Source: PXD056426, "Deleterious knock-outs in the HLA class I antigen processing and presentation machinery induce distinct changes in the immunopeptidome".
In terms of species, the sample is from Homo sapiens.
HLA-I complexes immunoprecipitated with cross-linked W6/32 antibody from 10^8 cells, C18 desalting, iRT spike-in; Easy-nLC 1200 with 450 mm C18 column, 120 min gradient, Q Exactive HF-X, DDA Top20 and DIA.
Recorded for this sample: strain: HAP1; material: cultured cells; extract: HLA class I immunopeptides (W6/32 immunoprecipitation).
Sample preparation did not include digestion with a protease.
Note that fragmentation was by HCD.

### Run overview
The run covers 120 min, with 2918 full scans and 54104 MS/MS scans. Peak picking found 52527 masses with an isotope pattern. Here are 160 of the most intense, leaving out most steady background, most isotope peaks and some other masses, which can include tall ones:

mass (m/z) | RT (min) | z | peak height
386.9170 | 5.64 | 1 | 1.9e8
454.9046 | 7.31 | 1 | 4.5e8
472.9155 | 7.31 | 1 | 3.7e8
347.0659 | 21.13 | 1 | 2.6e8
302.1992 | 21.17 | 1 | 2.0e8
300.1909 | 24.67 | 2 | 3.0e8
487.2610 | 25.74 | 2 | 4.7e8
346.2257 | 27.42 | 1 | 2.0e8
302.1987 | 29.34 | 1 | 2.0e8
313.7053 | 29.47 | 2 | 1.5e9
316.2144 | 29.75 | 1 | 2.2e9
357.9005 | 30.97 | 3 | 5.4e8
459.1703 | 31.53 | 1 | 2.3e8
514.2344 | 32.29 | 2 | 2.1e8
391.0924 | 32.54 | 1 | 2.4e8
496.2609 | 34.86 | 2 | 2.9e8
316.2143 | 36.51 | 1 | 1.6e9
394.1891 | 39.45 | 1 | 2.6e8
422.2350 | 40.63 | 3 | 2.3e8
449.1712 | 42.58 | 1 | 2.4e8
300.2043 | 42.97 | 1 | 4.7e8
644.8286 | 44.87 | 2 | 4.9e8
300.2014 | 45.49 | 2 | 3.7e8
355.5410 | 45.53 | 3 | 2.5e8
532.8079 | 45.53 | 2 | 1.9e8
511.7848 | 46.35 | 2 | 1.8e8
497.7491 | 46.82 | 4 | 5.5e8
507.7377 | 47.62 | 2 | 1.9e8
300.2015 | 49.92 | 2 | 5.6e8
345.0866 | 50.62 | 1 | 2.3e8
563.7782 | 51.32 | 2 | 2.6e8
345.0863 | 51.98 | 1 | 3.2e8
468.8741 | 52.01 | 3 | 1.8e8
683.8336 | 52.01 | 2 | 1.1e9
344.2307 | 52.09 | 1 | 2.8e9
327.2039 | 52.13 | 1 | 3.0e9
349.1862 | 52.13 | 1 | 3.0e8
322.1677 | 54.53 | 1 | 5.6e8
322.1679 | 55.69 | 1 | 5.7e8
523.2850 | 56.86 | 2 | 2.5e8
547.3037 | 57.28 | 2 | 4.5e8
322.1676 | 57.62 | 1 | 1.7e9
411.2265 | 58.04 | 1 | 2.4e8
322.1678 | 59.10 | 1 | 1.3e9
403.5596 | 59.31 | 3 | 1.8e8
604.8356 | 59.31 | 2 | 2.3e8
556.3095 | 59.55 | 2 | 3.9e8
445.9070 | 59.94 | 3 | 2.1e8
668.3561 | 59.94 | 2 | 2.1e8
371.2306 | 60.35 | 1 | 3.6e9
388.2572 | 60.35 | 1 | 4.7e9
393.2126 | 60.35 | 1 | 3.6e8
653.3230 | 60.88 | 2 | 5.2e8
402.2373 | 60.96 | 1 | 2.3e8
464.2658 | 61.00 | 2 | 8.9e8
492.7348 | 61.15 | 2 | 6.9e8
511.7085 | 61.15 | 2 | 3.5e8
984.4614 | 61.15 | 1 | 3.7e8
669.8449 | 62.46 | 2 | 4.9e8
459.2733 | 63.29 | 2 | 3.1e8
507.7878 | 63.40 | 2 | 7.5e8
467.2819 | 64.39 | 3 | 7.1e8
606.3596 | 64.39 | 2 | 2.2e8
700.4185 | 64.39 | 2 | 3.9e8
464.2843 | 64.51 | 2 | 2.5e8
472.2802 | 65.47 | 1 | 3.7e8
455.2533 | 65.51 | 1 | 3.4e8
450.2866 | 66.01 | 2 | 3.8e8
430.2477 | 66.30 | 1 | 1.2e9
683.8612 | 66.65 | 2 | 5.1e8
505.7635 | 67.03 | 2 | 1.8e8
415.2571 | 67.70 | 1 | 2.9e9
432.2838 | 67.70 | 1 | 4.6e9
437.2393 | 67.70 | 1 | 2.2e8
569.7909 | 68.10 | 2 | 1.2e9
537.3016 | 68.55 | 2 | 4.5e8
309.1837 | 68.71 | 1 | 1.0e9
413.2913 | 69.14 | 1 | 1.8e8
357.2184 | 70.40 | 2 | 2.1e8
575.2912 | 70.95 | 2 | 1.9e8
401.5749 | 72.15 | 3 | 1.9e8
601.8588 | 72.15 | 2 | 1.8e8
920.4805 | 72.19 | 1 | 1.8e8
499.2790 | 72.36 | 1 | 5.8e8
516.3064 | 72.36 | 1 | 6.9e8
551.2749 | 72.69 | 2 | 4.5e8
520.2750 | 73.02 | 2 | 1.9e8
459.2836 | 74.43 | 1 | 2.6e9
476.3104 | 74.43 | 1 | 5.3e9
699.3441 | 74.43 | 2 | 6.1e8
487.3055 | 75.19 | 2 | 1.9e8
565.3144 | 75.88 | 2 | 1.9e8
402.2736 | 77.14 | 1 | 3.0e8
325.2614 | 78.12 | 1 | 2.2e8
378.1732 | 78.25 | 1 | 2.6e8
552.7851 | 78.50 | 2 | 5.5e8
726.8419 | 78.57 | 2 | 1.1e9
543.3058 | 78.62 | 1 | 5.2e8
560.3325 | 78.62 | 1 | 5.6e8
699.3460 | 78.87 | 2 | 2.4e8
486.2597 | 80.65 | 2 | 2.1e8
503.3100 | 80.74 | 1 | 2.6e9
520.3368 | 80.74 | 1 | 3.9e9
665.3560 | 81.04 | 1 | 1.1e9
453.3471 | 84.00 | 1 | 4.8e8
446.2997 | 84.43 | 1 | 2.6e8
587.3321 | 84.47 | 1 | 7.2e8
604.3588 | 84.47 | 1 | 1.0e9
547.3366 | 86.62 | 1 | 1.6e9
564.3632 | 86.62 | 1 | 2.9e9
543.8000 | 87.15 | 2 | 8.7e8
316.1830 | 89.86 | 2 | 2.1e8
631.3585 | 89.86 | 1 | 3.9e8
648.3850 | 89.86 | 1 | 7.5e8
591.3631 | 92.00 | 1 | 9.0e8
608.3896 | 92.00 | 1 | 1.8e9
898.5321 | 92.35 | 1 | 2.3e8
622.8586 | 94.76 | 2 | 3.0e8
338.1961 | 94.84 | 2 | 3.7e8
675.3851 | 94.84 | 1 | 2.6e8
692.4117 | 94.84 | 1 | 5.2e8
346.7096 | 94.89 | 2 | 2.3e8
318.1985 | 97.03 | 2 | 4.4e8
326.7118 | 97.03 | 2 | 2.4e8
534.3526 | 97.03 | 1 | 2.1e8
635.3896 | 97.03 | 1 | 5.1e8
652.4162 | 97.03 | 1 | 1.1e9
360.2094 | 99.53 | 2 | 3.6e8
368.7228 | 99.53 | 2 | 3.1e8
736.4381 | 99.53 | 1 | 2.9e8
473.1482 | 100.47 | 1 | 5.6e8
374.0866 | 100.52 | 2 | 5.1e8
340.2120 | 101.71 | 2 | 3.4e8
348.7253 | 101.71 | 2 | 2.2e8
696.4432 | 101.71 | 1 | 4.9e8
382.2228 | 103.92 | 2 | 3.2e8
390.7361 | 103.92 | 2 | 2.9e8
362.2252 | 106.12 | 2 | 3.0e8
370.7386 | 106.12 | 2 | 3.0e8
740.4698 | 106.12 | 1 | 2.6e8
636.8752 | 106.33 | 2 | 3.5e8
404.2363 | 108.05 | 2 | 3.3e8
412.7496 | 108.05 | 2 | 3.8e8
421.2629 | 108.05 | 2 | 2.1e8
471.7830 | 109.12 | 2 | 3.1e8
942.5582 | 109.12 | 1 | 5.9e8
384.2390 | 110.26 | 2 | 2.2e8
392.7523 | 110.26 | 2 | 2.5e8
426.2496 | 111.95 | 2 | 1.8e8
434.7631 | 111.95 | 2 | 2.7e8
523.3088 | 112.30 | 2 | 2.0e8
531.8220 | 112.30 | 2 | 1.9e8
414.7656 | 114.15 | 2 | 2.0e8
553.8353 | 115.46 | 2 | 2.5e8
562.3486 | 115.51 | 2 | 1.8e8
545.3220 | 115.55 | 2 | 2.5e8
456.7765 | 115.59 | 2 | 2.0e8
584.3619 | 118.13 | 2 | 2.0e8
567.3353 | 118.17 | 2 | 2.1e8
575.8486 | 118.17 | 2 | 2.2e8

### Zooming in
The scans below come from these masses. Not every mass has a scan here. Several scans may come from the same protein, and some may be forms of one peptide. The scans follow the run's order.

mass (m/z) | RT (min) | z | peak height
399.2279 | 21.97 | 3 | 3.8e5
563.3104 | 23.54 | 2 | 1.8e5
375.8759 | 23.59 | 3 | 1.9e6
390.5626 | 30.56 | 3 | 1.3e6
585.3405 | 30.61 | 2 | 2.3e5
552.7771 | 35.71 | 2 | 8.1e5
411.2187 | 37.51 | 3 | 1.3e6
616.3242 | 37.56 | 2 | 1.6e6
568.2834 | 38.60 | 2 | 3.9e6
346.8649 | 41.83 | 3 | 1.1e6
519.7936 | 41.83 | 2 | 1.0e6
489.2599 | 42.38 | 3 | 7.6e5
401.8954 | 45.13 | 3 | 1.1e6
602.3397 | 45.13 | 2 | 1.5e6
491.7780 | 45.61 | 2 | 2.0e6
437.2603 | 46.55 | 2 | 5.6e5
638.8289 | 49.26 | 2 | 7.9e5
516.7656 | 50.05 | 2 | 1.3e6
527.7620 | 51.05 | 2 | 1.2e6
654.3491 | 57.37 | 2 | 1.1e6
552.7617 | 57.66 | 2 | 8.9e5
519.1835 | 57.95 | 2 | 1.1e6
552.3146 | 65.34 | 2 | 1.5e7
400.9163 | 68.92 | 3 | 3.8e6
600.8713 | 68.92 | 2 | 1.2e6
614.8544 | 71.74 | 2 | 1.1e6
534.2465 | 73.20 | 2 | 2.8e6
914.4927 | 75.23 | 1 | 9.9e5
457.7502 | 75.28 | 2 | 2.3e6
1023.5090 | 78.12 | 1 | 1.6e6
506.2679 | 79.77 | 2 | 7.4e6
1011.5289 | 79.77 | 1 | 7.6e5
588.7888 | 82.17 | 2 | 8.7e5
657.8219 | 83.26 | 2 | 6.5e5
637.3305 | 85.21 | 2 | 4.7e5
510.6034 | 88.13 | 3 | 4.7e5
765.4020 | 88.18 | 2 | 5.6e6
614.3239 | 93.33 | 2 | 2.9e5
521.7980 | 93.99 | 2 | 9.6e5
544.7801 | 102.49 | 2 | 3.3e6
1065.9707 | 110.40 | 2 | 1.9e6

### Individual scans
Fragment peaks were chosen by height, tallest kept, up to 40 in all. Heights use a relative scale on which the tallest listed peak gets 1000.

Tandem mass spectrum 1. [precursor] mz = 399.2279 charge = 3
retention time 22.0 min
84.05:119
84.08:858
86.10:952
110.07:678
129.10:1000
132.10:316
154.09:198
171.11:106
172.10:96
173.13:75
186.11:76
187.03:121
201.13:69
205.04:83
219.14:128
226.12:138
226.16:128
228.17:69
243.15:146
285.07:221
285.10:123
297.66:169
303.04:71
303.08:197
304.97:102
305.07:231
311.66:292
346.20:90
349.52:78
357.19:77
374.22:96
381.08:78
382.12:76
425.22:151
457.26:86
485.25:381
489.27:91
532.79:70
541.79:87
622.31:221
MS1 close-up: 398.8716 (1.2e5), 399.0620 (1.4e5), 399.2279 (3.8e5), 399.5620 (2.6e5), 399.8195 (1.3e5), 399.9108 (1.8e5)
Match: REAQHINKSL (0.99)
Identified fragments:
84.05 E-H2O immonium
84.08 K-NH3 immonium
86.10 L/I immonium
110.07 H immonium
132.10 y1
201.13 y2-H2O
219.14 y2
243.15 internal-NK
311.66 b5^2
357.19 b3
425.22 b7^2
457.26 a4
485.25 b4
489.27 b8^2
532.79 b9^2
622.31 b5

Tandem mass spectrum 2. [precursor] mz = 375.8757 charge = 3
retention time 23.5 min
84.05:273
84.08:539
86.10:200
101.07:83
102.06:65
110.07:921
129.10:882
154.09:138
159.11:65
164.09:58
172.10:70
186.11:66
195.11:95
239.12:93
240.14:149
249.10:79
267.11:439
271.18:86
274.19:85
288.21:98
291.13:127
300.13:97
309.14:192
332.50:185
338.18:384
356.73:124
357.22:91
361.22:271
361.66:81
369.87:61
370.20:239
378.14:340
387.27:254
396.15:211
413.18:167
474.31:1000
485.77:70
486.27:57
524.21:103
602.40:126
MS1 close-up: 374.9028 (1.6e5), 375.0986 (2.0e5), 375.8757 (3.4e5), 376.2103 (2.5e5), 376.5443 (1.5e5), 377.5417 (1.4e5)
Match: HEEQKSVRL (0.99)
Identified fragments:
84.05 E-H2O immonium
84.08 K-NH3 immonium
86.10 L/I immonium
101.07 Q immonium
102.06 E immonium
110.07 H immonium
239.12 a2
249.10 b2-H2O
267.11 b2
271.18 y2-NH3
288.21 y2
356.73 y6-H2O^2
357.22 y6-NH3^2
361.66 b6-NH3^2
369.87 p-H2O^3
370.20 p-NH3^3
378.14 b3-H2O
387.27 y3
396.15 b3
474.31 y4
485.77 y8-H2O^2
486.27 y8-NH3^2
524.21 b4
602.40 y5

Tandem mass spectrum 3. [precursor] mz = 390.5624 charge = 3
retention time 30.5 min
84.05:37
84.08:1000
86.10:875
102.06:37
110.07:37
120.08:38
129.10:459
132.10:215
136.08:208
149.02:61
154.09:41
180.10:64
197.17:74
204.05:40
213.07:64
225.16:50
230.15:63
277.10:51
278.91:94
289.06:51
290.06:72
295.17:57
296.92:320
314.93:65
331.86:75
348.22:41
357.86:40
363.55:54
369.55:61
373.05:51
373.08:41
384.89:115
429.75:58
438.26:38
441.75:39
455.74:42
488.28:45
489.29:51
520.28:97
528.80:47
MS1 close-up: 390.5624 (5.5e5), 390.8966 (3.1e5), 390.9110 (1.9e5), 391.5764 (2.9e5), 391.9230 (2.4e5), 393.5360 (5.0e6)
Match: KLM[Oxidation]EKTKYI (0.90)
Identified fragments:
84.05 E-H2O immonium
84.08 K-NH3 immonium
86.10 L/I immonium
102.06 E immonium
132.10 y1
136.08 Y immonium
225.16 b2-NH3
295.17 y2
384.89 p-NH3^3
429.75 b7-NH3^2
438.26 b7^2
455.74 y7-H2O^2

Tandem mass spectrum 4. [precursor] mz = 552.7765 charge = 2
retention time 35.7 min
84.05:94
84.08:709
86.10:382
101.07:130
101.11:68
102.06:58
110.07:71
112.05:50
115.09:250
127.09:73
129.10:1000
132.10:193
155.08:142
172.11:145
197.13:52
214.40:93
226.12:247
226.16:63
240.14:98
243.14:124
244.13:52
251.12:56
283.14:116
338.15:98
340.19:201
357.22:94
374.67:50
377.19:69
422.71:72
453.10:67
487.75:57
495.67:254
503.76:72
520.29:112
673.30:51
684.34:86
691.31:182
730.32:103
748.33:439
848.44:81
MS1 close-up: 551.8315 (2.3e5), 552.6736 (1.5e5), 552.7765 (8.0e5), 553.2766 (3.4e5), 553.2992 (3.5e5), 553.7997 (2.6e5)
Match: KTM[Oxidation]QGEGPQL (0.90)
Identified fragments:
84.05 E-H2O immonium
84.08 K-NH3 immonium
86.10 L/I immonium
101.07 Q immonium
101.11 a1
102.06 E immonium
132.10 y1
243.14 y2-NH3
283.14 internal-GPQ
340.19 y3-NH3
357.22 y3
374.67 b7^2
377.19 b3
673.30 b6-H2O
684.34 b7-CH4SO
691.31 b6
730.32 b7-H2O
748.33 b7

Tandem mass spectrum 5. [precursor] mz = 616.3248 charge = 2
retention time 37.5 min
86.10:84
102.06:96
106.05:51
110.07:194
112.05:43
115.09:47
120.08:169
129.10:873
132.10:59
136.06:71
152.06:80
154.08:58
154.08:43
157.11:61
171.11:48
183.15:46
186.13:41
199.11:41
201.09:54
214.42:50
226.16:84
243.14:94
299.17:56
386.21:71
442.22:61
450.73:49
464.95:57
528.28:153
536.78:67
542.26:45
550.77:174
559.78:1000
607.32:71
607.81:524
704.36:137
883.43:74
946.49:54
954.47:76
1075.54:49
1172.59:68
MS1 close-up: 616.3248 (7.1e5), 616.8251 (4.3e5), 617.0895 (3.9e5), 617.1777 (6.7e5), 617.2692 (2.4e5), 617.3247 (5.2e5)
Match: RELESREAEL (0.99)
Identified fragments:
86.10 L/I immonium
102.06 E immonium
132.10 y1
243.14 y2-H2O
386.21 b6^2
442.22 b7-NH3^2
450.73 b7^2
528.28 b4
542.26 b9-NH3^2
550.77 b9^2
607.32 p-H2O^2
607.81 p-NH3^2
704.36 y6
883.43 b7-NH3
946.49 y8
954.47 b8-NH3
1075.54 y9

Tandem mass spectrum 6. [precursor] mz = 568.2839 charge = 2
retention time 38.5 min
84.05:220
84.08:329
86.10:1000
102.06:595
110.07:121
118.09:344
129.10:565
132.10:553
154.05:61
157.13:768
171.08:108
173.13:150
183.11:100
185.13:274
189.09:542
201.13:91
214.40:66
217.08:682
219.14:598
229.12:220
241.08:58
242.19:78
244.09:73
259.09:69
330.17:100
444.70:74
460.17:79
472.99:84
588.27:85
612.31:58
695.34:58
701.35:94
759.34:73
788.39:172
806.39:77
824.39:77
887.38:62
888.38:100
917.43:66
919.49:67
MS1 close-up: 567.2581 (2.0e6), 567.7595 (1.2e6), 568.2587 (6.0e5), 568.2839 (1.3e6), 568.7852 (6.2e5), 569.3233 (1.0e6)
Match: SELKSENESL (0.85); SEIKTENDTV (0.15)
Another sequence also explains some of the peaks.
Identified fragments, assuming the first:
84.05 E-H2O immonium
84.08 K-NH3 immonium
86.10 L/I immonium
102.06 E immonium
132.10 y1
189.09 a2
201.13 y2-H2O
217.08 b2
219.14 y2
242.19 internal-LK
244.09 internal-EN
330.17 b3
460.17 internal-SENE
788.39 b7
806.39 y7
917.43 b8
919.49 y8

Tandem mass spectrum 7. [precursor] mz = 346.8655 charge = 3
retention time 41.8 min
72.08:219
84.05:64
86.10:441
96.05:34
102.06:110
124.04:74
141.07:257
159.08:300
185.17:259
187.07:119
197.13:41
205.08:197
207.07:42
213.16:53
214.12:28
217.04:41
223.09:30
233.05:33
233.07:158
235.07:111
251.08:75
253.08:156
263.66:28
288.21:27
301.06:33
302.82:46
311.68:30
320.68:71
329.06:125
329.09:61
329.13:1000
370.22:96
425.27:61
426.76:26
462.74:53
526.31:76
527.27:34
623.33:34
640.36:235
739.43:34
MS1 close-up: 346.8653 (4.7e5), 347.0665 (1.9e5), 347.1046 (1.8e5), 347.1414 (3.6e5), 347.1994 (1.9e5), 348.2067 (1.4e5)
Match: GELVNTHRL (0.99)
Identified fragments:
72.08 V immonium
84.05 E-H2O immonium
86.10 L/I immonium
102.06 E immonium
159.08 a2
187.07 b2
263.66 y4^2
288.21 y2
311.68 y5-H2O^2
320.68 y5^2
370.22 y6^2
425.27 y3
426.76 y7^2
526.31 y4
623.33 y5-NH3
640.36 y5
739.43 y6

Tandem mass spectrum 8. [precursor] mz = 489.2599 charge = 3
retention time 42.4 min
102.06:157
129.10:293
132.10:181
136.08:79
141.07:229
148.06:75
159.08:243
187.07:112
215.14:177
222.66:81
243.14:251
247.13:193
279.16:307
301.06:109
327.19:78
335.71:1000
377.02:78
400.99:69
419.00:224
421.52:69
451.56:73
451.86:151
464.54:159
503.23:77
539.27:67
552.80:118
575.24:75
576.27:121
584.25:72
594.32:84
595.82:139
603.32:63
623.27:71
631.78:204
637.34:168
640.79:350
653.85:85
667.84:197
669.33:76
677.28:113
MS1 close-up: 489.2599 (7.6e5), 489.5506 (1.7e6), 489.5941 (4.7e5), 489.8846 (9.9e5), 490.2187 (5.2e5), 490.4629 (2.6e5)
Match: KM[Oxidation]IEYDPERRL (0.99)
Identified fragments:
102.06 E immonium
132.10 y1
136.08 Y immonium
222.66 y3^2
327.19 y5-NH3^2
335.71 y5^2
539.27 y8^2
595.82 y9^2
637.34 y10-CH4SO^2
667.84 b10^2
669.33 y10^2

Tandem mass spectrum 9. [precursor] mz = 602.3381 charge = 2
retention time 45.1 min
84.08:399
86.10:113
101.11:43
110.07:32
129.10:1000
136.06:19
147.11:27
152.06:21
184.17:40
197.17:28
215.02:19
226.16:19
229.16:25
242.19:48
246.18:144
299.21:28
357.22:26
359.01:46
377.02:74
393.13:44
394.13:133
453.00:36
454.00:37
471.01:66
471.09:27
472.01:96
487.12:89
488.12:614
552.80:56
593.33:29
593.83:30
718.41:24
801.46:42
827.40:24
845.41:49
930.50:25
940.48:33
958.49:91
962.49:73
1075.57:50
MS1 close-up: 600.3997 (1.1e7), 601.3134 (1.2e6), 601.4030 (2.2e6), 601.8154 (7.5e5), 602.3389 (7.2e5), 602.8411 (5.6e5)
Match: KLDETGNSLKV (0.99)
Identified fragments:
84.08 K-NH3 immonium
86.10 L/I immonium
101.11 a1
229.16 y2-NH3
242.19 b2
246.18 y2
357.22 b3
593.33 p-H2O^2
593.83 p-NH3^2
718.41 y7
827.40 b8-H2O
845.41 b8
930.50 a9
940.48 b9-H2O
958.49 b9
962.49 y9
1075.57 y10

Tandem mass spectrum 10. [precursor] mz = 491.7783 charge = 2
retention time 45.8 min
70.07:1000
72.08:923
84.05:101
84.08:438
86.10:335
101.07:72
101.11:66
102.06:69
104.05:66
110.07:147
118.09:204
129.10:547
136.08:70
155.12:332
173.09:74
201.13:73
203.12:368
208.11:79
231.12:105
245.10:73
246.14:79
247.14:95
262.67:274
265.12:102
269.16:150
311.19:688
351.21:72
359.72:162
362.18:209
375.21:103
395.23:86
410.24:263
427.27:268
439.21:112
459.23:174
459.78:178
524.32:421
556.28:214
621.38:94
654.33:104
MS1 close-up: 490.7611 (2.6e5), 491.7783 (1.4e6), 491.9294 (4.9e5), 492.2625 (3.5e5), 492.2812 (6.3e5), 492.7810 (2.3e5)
Match: KLANPPPM[Oxidation]V (0.99)
Identified fragments:
70.07 P immonium
72.08 V immonium
84.08 K-NH3 immonium
86.10 L/I immonium
101.11 a1
104.05 M immonium
118.09 y1
201.13 y2-CH4SO
245.10 internal-PM[Oxidation]
262.67 b5^2
265.12 y2
311.19 b6^2
351.21 b7-NH3^2
359.72 b7^2
362.18 y3
395.23 y4-CH4SO
410.24 b4-NH3
427.27 b4
439.21 internal-PPPM[Oxidation]
459.23 y4
459.78 p-CH4SO^2
524.32 b5
556.28 y5
621.38 b6

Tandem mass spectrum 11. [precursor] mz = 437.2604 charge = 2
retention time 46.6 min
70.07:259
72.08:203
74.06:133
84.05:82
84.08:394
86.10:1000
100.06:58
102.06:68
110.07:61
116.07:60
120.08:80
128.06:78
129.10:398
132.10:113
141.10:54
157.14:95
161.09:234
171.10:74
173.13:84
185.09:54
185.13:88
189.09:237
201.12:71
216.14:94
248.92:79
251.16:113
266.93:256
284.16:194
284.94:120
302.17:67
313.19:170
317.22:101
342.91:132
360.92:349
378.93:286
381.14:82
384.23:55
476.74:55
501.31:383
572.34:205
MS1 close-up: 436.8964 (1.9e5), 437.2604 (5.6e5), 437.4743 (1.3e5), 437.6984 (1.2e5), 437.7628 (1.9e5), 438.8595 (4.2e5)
Match: TSIAPSKGL (0.99)
Identified fragments:
70.07 P immonium
74.06 a1
84.08 K-NH3 immonium
86.10 L/I immonium
132.10 y1
157.14 internal-IA-CO
161.09 a2
173.13 internal-SI-CO
185.09 internal-PS
185.13 internal-IA
189.09 b2
201.12 internal-SI
216.14 internal-SK
251.16 y5^2
284.16 b3-H2O
302.17 b3
313.19 internal-PSK
317.22 y3
384.23 internal-APSK
501.31 y5
572.34 y6

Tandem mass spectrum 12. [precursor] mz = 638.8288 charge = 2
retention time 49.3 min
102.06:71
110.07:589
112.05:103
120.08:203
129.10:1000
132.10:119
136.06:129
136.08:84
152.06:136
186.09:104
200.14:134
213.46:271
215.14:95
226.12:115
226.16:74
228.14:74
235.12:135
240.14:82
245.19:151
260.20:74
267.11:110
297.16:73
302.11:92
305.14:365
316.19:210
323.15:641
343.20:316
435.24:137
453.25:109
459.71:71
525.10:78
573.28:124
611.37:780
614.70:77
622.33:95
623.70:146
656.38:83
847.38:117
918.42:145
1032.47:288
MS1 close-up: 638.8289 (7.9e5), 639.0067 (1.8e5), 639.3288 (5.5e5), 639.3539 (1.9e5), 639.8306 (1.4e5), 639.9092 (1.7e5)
Match: KEESTTGNANLL (0.90)
Identified fragments:
102.06 E immonium
132.10 y1
240.14 b2-H2O
245.19 y2
459.71 b9^2
573.28 b11^2
847.38 b8
918.42 b9
1032.47 b10

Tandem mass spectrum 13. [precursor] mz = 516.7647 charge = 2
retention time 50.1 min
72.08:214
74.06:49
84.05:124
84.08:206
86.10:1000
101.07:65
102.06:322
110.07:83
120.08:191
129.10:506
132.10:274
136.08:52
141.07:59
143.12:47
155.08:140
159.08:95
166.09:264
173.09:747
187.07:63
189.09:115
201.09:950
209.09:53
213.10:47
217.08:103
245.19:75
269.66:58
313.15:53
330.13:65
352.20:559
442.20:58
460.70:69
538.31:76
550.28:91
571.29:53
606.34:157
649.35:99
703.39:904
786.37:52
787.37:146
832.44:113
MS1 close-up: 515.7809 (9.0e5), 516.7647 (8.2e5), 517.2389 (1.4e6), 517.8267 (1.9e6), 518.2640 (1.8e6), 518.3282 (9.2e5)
Match: AEEPGGRAVF (0.90)
Identified fragments:
72.08 V immonium
84.05 E-H2O immonium
102.06 E immonium
120.08 F immonium
155.08 internal-PG
166.09 y1
173.09 a2
201.09 b2
330.13 b3
352.20 y7^2
538.31 internal-PGGRAV
606.34 y6
703.39 y7
832.44 y8

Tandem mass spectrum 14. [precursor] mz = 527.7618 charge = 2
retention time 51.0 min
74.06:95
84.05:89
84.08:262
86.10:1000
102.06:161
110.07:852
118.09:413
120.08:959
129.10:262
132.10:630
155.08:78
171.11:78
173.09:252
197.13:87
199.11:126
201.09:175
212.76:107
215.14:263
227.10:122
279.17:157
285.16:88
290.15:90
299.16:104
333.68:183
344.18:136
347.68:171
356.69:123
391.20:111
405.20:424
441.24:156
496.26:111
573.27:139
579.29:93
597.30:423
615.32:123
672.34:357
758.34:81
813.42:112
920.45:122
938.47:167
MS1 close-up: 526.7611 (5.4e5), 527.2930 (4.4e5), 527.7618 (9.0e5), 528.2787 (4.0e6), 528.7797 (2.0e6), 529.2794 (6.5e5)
Match: AETKDSGSFL (0.85)
Identified fragments:
74.06 T immonium
84.05 E-H2O immonium
84.08 K-NH3 immonium
86.10 L/I immonium
102.06 E immonium
120.08 F immonium
132.10 y1
173.09 a2
201.09 b2
279.17 y2
405.20 y4-H2O
758.34 b8-H2O

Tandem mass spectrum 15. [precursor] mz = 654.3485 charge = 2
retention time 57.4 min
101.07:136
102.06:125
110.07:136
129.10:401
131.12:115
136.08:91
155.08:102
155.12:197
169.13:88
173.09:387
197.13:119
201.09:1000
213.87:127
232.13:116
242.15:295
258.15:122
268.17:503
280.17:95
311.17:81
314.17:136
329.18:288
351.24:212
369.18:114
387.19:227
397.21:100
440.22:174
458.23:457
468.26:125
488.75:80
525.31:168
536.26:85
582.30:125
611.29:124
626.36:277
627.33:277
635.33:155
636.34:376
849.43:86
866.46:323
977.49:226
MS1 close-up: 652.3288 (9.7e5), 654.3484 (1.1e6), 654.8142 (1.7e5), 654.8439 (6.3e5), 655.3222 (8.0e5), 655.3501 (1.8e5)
Match: AEIQGNINHVNV (0.99)
Identified fragments:
101.07 Q immonium
102.06 E immonium
110.07 H immonium
173.09 a2
201.09 b2
232.13 y2
314.17 b3
468.26 y4
582.30 y5
849.43 y8-NH3
866.46 y8
977.49 b9

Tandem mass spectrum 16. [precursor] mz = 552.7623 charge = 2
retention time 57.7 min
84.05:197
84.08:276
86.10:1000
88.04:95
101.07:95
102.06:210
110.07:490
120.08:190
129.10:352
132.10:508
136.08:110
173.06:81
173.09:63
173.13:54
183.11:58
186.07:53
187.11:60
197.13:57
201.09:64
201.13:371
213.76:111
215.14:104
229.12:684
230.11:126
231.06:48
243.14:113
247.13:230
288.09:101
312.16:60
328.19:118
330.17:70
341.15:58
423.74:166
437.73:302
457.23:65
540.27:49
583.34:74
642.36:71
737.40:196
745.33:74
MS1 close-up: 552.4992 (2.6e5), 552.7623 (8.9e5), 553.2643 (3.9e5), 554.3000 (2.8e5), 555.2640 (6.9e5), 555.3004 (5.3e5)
Match: VEVETQGDDL (0.99)
Identified fragments:
84.05 E-H2O immonium
86.10 L/I immonium
88.04 D immonium
101.07 Q immonium
102.06 E immonium
132.10 y1
173.06 internal-GD
201.13 a2
229.12 b2
230.11 internal-TQ
231.06 internal-DD
247.13 y2
288.09 internal-GDD
312.16 internal-VET-H2O
328.19 b3
330.17 internal-VET
457.23 b4
540.27 b5-H2O

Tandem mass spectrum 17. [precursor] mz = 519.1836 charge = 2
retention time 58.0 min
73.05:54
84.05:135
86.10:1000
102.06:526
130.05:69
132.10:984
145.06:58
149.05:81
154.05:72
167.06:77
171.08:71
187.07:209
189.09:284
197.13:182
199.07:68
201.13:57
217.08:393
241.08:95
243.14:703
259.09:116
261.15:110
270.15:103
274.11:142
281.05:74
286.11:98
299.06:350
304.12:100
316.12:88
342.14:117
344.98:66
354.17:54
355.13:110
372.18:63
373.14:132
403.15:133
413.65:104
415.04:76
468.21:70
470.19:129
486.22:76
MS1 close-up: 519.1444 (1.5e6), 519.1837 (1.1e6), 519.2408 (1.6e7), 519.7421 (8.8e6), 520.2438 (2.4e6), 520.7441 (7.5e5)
Match: not identified

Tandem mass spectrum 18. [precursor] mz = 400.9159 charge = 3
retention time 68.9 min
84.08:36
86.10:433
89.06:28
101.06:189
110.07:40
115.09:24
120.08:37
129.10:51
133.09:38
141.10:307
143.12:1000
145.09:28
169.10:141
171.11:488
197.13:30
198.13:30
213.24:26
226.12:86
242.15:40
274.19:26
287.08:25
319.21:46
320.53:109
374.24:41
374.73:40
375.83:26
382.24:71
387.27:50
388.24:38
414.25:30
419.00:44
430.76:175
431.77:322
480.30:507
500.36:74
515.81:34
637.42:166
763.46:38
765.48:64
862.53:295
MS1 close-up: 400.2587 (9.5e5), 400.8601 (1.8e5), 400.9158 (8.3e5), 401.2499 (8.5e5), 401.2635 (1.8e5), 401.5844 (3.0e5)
Match: GLAPPQHLIRV (0.99)
Identified fragments:
86.10 L/I immonium
110.07 H immonium
141.10 internal-AP-CO
143.12 a2
169.10 internal-AP
171.11 b2
198.13 internal-PQ-CO
226.12 internal-PQ
242.15 b3
274.19 y2
319.21 y5^2
320.53 y8^3
374.73 y6-NH3^2
387.27 y3
431.77 y7^2
480.30 y8^2
500.36 y4
515.81 y9^2
637.42 y5
765.48 y6
862.53 y7

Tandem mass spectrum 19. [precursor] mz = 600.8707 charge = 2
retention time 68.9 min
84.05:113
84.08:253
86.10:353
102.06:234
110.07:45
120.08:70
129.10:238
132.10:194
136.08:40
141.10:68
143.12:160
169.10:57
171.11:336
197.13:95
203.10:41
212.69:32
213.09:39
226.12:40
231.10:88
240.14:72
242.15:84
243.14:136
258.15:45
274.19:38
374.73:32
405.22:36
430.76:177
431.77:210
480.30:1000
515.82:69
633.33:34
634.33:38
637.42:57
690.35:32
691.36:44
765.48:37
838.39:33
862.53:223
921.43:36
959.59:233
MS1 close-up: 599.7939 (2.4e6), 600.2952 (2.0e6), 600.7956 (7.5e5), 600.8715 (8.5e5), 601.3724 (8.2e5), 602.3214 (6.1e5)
The same neutral mass as scan 18, at another charge and at about the same time. Recurring here: scan 18's b3, y2, y5, y6, y7, y7^2, y8^2 and y9^2.
Match: GLAPPQHLIRV (0.99)
Identified fragments:
84.05 Q-NH3 immonium
86.10 L/I immonium
110.07 H immonium
141.10 internal-AP-CO
143.12 a2
169.10 internal-AP
171.11 b2
226.12 internal-PQ
242.15 b3
274.19 y2
374.73 y6-NH3^2
431.77 y7^2
480.30 y8^2
515.82 y9^2
637.42 y5
765.48 y6
862.53 y7
959.59 y8

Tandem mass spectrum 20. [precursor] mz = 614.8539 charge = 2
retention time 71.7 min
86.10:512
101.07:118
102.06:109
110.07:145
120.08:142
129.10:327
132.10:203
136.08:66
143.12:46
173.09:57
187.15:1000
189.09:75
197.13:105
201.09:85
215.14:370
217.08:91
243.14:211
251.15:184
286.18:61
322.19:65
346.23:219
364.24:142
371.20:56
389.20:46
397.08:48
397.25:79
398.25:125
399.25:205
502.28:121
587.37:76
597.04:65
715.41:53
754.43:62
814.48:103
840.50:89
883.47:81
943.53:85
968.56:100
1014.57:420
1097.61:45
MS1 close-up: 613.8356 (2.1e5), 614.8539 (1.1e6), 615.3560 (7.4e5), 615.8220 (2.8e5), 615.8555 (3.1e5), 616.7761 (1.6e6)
Match: TLAEVRAVQEI (0.99)
Identified fragments:
86.10 L/I immonium
101.07 Q immonium
102.06 E immonium
132.10 y1
173.09 internal-AE-CO
187.15 a2
197.13 b2-H2O
201.09 internal-AE
215.14 b2
243.14 y2-H2O
286.18 b3
371.20 y3-H2O
715.41 y6
814.48 y7
840.50 b8
943.53 y8
968.56 b9
1014.57 y9
1097.61 b10

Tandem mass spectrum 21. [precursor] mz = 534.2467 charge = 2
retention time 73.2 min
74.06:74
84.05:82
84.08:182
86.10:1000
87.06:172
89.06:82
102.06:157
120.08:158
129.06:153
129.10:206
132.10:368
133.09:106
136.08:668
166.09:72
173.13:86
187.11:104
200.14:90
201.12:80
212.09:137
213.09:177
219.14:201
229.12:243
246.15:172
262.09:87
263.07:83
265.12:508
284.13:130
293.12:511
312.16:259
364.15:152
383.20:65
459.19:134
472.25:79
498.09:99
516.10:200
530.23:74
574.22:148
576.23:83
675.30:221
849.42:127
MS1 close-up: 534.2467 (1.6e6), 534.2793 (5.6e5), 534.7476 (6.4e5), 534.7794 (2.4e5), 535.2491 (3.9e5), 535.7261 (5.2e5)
Match: YEAPDVM[Oxidation]NL (0.99)
Identified fragments:
84.05 E-H2O immonium
86.10 L/I immonium
87.06 N immonium
102.06 E immonium
132.10 y1
136.08 Y immonium
213.09 internal-PD
229.12 y2-NH3
246.15 y2
262.09 internal-M[Oxidation]N
265.12 a2
284.13 internal-APD
293.12 b2
312.16 internal-PDV
364.15 b3
383.20 internal-APDV
459.19 internal-PDVM[Oxidation]
576.23 b5
675.30 b6

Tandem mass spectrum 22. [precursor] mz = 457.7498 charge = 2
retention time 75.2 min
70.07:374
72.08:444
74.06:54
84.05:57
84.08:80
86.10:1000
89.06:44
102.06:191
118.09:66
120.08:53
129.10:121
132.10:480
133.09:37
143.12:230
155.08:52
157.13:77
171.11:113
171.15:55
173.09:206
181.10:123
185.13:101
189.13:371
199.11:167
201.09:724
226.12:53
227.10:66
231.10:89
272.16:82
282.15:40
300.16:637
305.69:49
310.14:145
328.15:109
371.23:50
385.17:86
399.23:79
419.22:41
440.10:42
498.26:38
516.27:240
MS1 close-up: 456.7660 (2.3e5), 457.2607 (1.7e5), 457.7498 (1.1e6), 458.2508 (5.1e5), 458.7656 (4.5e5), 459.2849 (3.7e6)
Match: AEVVPTEGL (0.99)
Identified fragments:
70.07 P immonium
72.08 V immonium
74.06 T immonium
84.05 E-H2O immonium
86.10 L/I immonium
102.06 E immonium
132.10 y1
171.11 y2-H2O
173.09 a2
181.10 internal-PT-H2O
189.13 y2
199.11 internal-PT
201.09 b2
231.10 internal-TE
272.16 a3
282.15 b3-H2O
300.16 b3
310.14 internal-PTE-H2O
328.15 internal-PTE
371.23 a4
385.17 internal-PTEG
399.23 b4
419.22 y4
498.26 y5-H2O
516.27 y5

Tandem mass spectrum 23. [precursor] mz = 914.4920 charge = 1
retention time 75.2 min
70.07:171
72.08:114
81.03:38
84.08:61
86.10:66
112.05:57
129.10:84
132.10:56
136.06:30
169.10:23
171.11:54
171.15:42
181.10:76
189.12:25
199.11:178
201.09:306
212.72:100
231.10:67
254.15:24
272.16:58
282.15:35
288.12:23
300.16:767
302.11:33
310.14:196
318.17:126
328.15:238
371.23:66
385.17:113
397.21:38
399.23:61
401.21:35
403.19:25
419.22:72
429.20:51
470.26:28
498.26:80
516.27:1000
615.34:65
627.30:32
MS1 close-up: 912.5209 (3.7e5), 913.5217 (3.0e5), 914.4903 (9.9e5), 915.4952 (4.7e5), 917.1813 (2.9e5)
Same neutral mass as scan 22, at another charge and at about the same time. The peaks in common include that scan's b2, b3, b4, y1, y2, y4 and y5.
Match: AEVVPTEGL (0.99)
Identified fragments:
70.07 P immonium
72.08 V immonium
86.10 L/I immonium
132.10 y1
171.11 y2-H2O
181.10 internal-PT-H2O
189.12 y2
199.11 internal-PT
201.09 b2
231.10 internal-TE
272.16 a3
288.12 internal-TEG
300.16 b3
310.14 internal-PTE-H2O
318.17 y3
328.15 internal-PTE
371.23 a4
385.17 internal-PTEG
399.23 b4
401.21 y4-H2O
419.22 y4
498.26 y5-H2O
516.27 y5
615.34 y6

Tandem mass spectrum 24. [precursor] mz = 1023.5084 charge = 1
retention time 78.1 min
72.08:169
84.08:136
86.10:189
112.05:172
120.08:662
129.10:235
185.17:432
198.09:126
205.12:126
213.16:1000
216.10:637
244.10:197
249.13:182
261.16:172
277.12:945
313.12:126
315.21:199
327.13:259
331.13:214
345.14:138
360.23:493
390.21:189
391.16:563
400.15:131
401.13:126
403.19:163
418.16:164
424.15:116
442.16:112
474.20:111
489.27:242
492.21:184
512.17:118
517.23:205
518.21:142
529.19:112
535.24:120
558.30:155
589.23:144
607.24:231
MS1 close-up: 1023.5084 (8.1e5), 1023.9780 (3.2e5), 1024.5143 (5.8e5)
Match: VLFENTDSV (0.99)
Identified fragments:
72.08 V immonium
86.10 L/I immonium
120.08 F immonium
185.17 a2
205.12 y2
213.16 b2
313.12 internal-NTD-H2O
327.13 internal-ENT-H2O
331.13 internal-NTD
345.14 internal-ENT
360.23 b3
390.21 internal-LFE
391.16 internal-FEN
403.19 y4-H2O
418.16 internal-NTDS
489.27 b4
492.21 internal-FENT
517.23 y5-H2O
518.21 y5-NH3
535.24 y5

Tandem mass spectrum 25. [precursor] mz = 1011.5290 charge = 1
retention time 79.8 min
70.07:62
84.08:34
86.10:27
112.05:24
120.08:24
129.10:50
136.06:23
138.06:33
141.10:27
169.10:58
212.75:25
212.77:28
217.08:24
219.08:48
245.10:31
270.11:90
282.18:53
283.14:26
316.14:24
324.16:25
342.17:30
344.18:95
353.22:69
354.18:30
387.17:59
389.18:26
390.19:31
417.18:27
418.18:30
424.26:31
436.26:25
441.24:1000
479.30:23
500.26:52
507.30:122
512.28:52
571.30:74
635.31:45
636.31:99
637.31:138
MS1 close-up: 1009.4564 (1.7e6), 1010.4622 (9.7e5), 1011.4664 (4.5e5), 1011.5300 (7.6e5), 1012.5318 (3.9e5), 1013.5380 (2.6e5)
Match: AM[Oxidation]PALAPPEV (0.99)
Identified fragments:
70.07 P immonium
86.10 L/I immonium
141.10 internal-PA-CO
169.10 internal-PA
219.08 b2
245.10 internal-M[Oxidation]P
282.18 internal-PAL
316.14 b3
324.16 internal-PPE
344.18 y3
353.22 internal-PALA
387.17 b4
436.26 b5-CH4SO
441.24 y4
500.26 b5
507.30 b6-CH4SO
512.28 y5
571.30 b6

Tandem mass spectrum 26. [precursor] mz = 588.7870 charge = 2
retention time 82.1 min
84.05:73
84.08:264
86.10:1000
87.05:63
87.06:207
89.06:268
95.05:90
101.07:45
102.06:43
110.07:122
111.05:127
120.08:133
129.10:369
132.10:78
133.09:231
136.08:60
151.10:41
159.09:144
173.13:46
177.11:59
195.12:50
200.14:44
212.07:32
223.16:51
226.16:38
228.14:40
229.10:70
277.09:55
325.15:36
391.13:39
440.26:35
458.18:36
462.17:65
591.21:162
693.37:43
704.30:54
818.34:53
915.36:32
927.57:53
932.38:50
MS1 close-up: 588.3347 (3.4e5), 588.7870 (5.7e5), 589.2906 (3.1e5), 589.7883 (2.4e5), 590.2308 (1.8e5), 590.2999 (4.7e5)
Match: M[Oxidation]ENAEINNII (0.99)
Identified fragments:
84.05 E-H2O immonium
86.10 L/I immonium
87.06 N immonium
102.06 E immonium
132.10 y1
277.09 b2
391.13 b3
462.17 b4
591.21 b5
704.30 b6
818.34 b7
915.36 b8-NH3
932.38 b8

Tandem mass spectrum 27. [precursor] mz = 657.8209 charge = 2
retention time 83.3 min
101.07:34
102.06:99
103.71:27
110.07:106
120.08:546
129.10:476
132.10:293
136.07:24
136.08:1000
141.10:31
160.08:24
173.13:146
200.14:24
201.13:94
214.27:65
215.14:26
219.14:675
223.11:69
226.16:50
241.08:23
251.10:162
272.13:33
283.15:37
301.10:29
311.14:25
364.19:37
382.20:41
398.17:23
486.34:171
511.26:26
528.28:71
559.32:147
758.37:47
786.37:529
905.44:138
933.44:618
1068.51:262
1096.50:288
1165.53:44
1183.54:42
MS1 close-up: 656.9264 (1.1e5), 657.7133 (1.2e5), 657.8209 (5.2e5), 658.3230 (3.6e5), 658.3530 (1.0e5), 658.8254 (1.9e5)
Match: RELEEEFYSL (0.99)
Identified fragments:
102.06 E immonium
120.08 F immonium
132.10 y1
136.08 Y immonium
201.13 y2-H2O
219.14 y2
223.11 internal-YS-CO
251.10 internal-YS
283.15 internal-FY-CO
311.14 internal-FY
364.19 y3-H2O
382.20 y3
398.17 internal-FYS
511.26 b4-NH3
528.28 b4
758.37 a6
786.37 b6
905.44 a7
933.44 b7
1068.51 a8
1096.50 b8
1165.53 b9-H2O
1183.54 b9

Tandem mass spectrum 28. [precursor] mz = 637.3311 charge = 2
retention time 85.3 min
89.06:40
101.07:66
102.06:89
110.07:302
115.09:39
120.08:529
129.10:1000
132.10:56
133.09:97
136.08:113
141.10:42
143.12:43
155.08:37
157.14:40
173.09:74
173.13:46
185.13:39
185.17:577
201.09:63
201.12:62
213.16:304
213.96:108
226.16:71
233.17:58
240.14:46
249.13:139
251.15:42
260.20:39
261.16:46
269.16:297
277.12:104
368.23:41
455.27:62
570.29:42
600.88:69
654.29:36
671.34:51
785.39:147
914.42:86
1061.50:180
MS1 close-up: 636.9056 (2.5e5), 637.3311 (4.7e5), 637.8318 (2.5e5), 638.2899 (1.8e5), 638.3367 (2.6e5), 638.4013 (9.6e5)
Against scan 24, this peptide measures about 250.15 Da heavier. Shared peaks include scan 24's b2. Shifted by that mass: scan 24's y2 to 455.27 (y4 here), y5 to 785.39 (y7 here).
Match: VLFENTDSVHL (0.99)
Identified fragments:
102.06 E immonium
110.07 H immonium
120.08 F immonium
132.10 y1
185.17 a2
213.16 b2
233.17 internal-LF-CO
249.13 internal-FE-CO
251.15 y2-H2O
261.16 internal-LF
269.16 y2
277.12 internal-FE
368.23 y3
455.27 y4
570.29 y5
671.34 y6
785.39 y7
914.42 y8
1061.50 y9

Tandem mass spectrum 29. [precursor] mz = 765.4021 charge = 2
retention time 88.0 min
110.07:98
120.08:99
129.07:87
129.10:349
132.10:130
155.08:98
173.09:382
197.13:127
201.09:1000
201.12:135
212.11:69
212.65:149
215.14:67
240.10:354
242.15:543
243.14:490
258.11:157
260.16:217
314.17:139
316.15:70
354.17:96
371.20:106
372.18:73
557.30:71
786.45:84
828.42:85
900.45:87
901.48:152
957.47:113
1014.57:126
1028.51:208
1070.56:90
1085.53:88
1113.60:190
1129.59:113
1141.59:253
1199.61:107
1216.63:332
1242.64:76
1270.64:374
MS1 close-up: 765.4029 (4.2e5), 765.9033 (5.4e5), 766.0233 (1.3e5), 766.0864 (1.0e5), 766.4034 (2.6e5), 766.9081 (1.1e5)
Match: AEISDLDRQIEQL (0.99)
Identified fragments:
132.10 y1
173.09 a2
201.09 b2
201.12 internal-IS
240.10 internal-EQ-H2O
242.15 y2-H2O
243.14 y2-NH3
258.11 internal-EQ
260.16 y2
314.17 b3
316.15 internal-ISD
371.20 y3-H2O
372.18 y3-NH3
786.45 y6
900.45 b8
901.48 y7
1014.57 y8
1028.51 b9
1113.60 a10
1129.59 y9
1141.59 b10
1199.61 y10-NH3
1216.63 y10
1242.64 a11
1270.64 b11

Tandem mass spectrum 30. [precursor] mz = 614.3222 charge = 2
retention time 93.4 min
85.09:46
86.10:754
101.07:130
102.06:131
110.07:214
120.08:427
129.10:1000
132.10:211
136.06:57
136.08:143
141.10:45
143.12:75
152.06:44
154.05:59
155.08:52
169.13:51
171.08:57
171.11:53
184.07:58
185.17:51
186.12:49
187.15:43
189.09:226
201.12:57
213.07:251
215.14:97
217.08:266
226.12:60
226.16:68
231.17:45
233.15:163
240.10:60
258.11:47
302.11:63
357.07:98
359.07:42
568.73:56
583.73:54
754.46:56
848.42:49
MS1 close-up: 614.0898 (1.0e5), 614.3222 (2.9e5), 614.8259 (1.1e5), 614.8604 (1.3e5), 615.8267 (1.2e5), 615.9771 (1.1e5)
Match: SEEQFKVFTL (0.99)
Identified fragments:
86.10 L/I immonium
101.07 Q immonium
102.06 E immonium
120.08 F immonium
132.10 y1
189.09 a2
215.14 y2-H2O
217.08 b2
233.15 y2
240.10 internal-EQ-H2O
258.11 internal-EQ
754.46 y6
848.42 b7

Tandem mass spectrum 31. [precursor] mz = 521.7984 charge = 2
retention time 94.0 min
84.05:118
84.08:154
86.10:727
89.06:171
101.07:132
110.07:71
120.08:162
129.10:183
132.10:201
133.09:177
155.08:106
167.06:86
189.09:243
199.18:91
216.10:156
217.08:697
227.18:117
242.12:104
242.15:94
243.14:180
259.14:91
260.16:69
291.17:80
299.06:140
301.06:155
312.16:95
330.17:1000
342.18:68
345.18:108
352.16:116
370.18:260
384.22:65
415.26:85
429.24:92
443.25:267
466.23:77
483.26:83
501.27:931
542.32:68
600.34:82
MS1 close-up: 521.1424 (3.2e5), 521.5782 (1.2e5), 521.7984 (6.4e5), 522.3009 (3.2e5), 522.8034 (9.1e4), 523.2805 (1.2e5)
Match: SELLVPGSQL (0.99)
Identified fragments:
84.05 E-H2O immonium
86.10 L/I immonium
101.07 Q immonium
132.10 y1
155.08 internal-PG
189.09 a2
199.18 internal-LL-CO
216.10 internal-SQ
217.08 b2
227.18 internal-LL
242.12 internal-PGS
242.15 y2-H2O
243.14 y2-NH3
260.16 y2
312.16 b3-H2O
330.17 b3
370.18 internal-PGSQ
415.26 a4
443.25 b4
483.26 y5-H2O
501.27 y5
542.32 b5
600.34 y6

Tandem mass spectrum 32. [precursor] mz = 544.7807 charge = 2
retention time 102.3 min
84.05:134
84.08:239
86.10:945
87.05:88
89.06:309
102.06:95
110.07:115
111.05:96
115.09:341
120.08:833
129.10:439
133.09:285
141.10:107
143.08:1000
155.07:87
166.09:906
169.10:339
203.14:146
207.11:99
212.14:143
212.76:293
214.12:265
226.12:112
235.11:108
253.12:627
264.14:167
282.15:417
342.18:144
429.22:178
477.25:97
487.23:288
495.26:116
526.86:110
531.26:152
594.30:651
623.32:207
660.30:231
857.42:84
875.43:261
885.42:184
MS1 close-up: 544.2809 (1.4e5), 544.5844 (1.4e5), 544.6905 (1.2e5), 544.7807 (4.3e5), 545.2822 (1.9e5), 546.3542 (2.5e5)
Match: AAAPPSPPFSF (0.99)
Identified fragments:
115.09 a2
120.08 F immonium
141.10 internal-AP-CO
143.08 b2
166.09 y1
169.10 internal-AP
214.12 b3
235.11 y2-H2O
253.12 y2
264.14 internal-PPS-H2O
282.15 internal-PPS
342.18 internal-PPF
429.22 internal-SPPF
477.25 b6-H2O
495.26 b6
594.30 y5
623.32 internal-PPSPPF
857.42 y8-H2O
875.43 y8

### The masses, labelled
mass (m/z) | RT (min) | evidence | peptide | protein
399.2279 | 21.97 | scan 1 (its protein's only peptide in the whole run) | REAQHINKSL | KIFC3 (rests on one peptide)
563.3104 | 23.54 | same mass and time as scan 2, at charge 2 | HEEQKSVRL | CHCHD6
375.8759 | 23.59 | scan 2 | HEEQKSVRL | CHCHD6
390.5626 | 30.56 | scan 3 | KLM[Oxidation]EKTKYI | TRIM24
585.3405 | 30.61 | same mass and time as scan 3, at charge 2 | KLM[Oxidation]EKTKYI | TRIM24
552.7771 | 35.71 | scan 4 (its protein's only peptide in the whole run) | KTM[Oxidation]QGEGPQL | BAG6 (rests on one peptide)
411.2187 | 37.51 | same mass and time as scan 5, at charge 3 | RELESREAEL | CHCHD6
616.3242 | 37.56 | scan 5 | RELESREAEL | CHCHD6
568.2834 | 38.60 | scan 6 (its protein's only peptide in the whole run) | SELKSENESL | HSF2 (rests on one peptide)
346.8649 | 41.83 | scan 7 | GELVNTHRL | IQGAP3
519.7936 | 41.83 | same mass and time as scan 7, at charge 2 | GELVNTHRL | IQGAP3
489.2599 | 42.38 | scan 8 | KM[Oxidation]IEYDPERRL | DKC1
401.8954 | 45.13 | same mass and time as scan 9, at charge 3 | KLDETGNSLKV | TOP2A
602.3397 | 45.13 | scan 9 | KLDETGNSLKV | TOP2A
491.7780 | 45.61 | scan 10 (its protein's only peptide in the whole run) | KLANPPPM[Oxidation]V | ANK3 (rests on one peptide)
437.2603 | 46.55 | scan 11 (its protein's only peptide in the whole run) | TSIAPSKGL | USP54 (rests on one peptide)
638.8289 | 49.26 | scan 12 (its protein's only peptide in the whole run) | KEESTTGNANLL | NOL8 (rests on one peptide)
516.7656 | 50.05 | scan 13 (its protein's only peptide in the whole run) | AEEPGGRAVF | STOX1 (rests on one peptide)
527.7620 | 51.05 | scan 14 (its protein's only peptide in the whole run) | AETKDSGSFL | DIPK2A (rests on one peptide)
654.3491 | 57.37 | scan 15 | AEIQGNINHVNV | IQGAP3
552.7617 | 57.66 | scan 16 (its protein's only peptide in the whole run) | VEVETQGDDL | ZBTB8OS (rests on one peptide)
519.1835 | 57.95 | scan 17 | unknown | -
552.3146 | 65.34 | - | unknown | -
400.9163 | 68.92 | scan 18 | GLAPPQHLIRV | TP53
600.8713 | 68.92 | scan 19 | GLAPPQHLIRV | TP53
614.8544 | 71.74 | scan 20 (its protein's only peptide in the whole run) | TLAEVRAVQEI | SMYD2 (rests on one peptide)
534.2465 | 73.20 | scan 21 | YEAPDVM[Oxidation]NL | SEH1L
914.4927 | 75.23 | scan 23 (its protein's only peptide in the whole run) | AEVVPTEGL | CNST (rests on one peptide)
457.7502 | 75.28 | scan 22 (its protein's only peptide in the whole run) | AEVVPTEGL | CNST (rests on one peptide)
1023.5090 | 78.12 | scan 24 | VLFENTDSV | RBM34
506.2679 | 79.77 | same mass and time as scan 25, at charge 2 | AM[Oxidation]PALAPPEV | RAN
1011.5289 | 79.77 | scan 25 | AM[Oxidation]PALAPPEV | RAN
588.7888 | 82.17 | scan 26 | M[Oxidation]ENAEINNII | TOP2A (or a close relative)
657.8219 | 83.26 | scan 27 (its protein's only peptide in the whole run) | RELEEEFYSL | JADE3 (rests on one peptide)
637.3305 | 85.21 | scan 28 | VLFENTDSVHL | RBM34
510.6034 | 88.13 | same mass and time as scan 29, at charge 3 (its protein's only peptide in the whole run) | AEISDLDRQIEQL | PPP4C (rests on one peptide)
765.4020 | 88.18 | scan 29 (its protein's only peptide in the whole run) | AEISDLDRQIEQL | PPP4C (rests on one peptide)
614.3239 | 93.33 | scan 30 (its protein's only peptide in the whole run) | SEEQFKVFTL | LLGL1 (or a close relative) (rests on one peptide)
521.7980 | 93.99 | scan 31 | SELLVPGSQL | POP1
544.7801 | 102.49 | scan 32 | AAAPPSPPFSF | ZFP36L2
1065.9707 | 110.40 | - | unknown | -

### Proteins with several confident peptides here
- Scans 2 and 5: 2 peptides of MICOS complex subunit MIC25 (CHCHD6, Q9BRQ6). These scans cover residues 129-137 and 139-148 of its 235 residues.
- Scans 7 and 15: 2 peptides of Ras GTPase-activating-like protein IQGAP3 (IQGAP3, Q86VI3). These scans cover residues 282-293 and 1284-1292 of its 1631 residues.
- Scans 9 and 26: 2 peptides of DNA topoisomerase 2-alpha (TOP2A, P11388). These scans cover residues 278-288 and 502-511 of its 1531 residues. 1 of the peptides could also come from a close relative.
- Scans 24 and 28: 2 peptides of RNA-binding protein 34 (RBM34, P42696). These scans cover residues 333-343 of its 430 residues.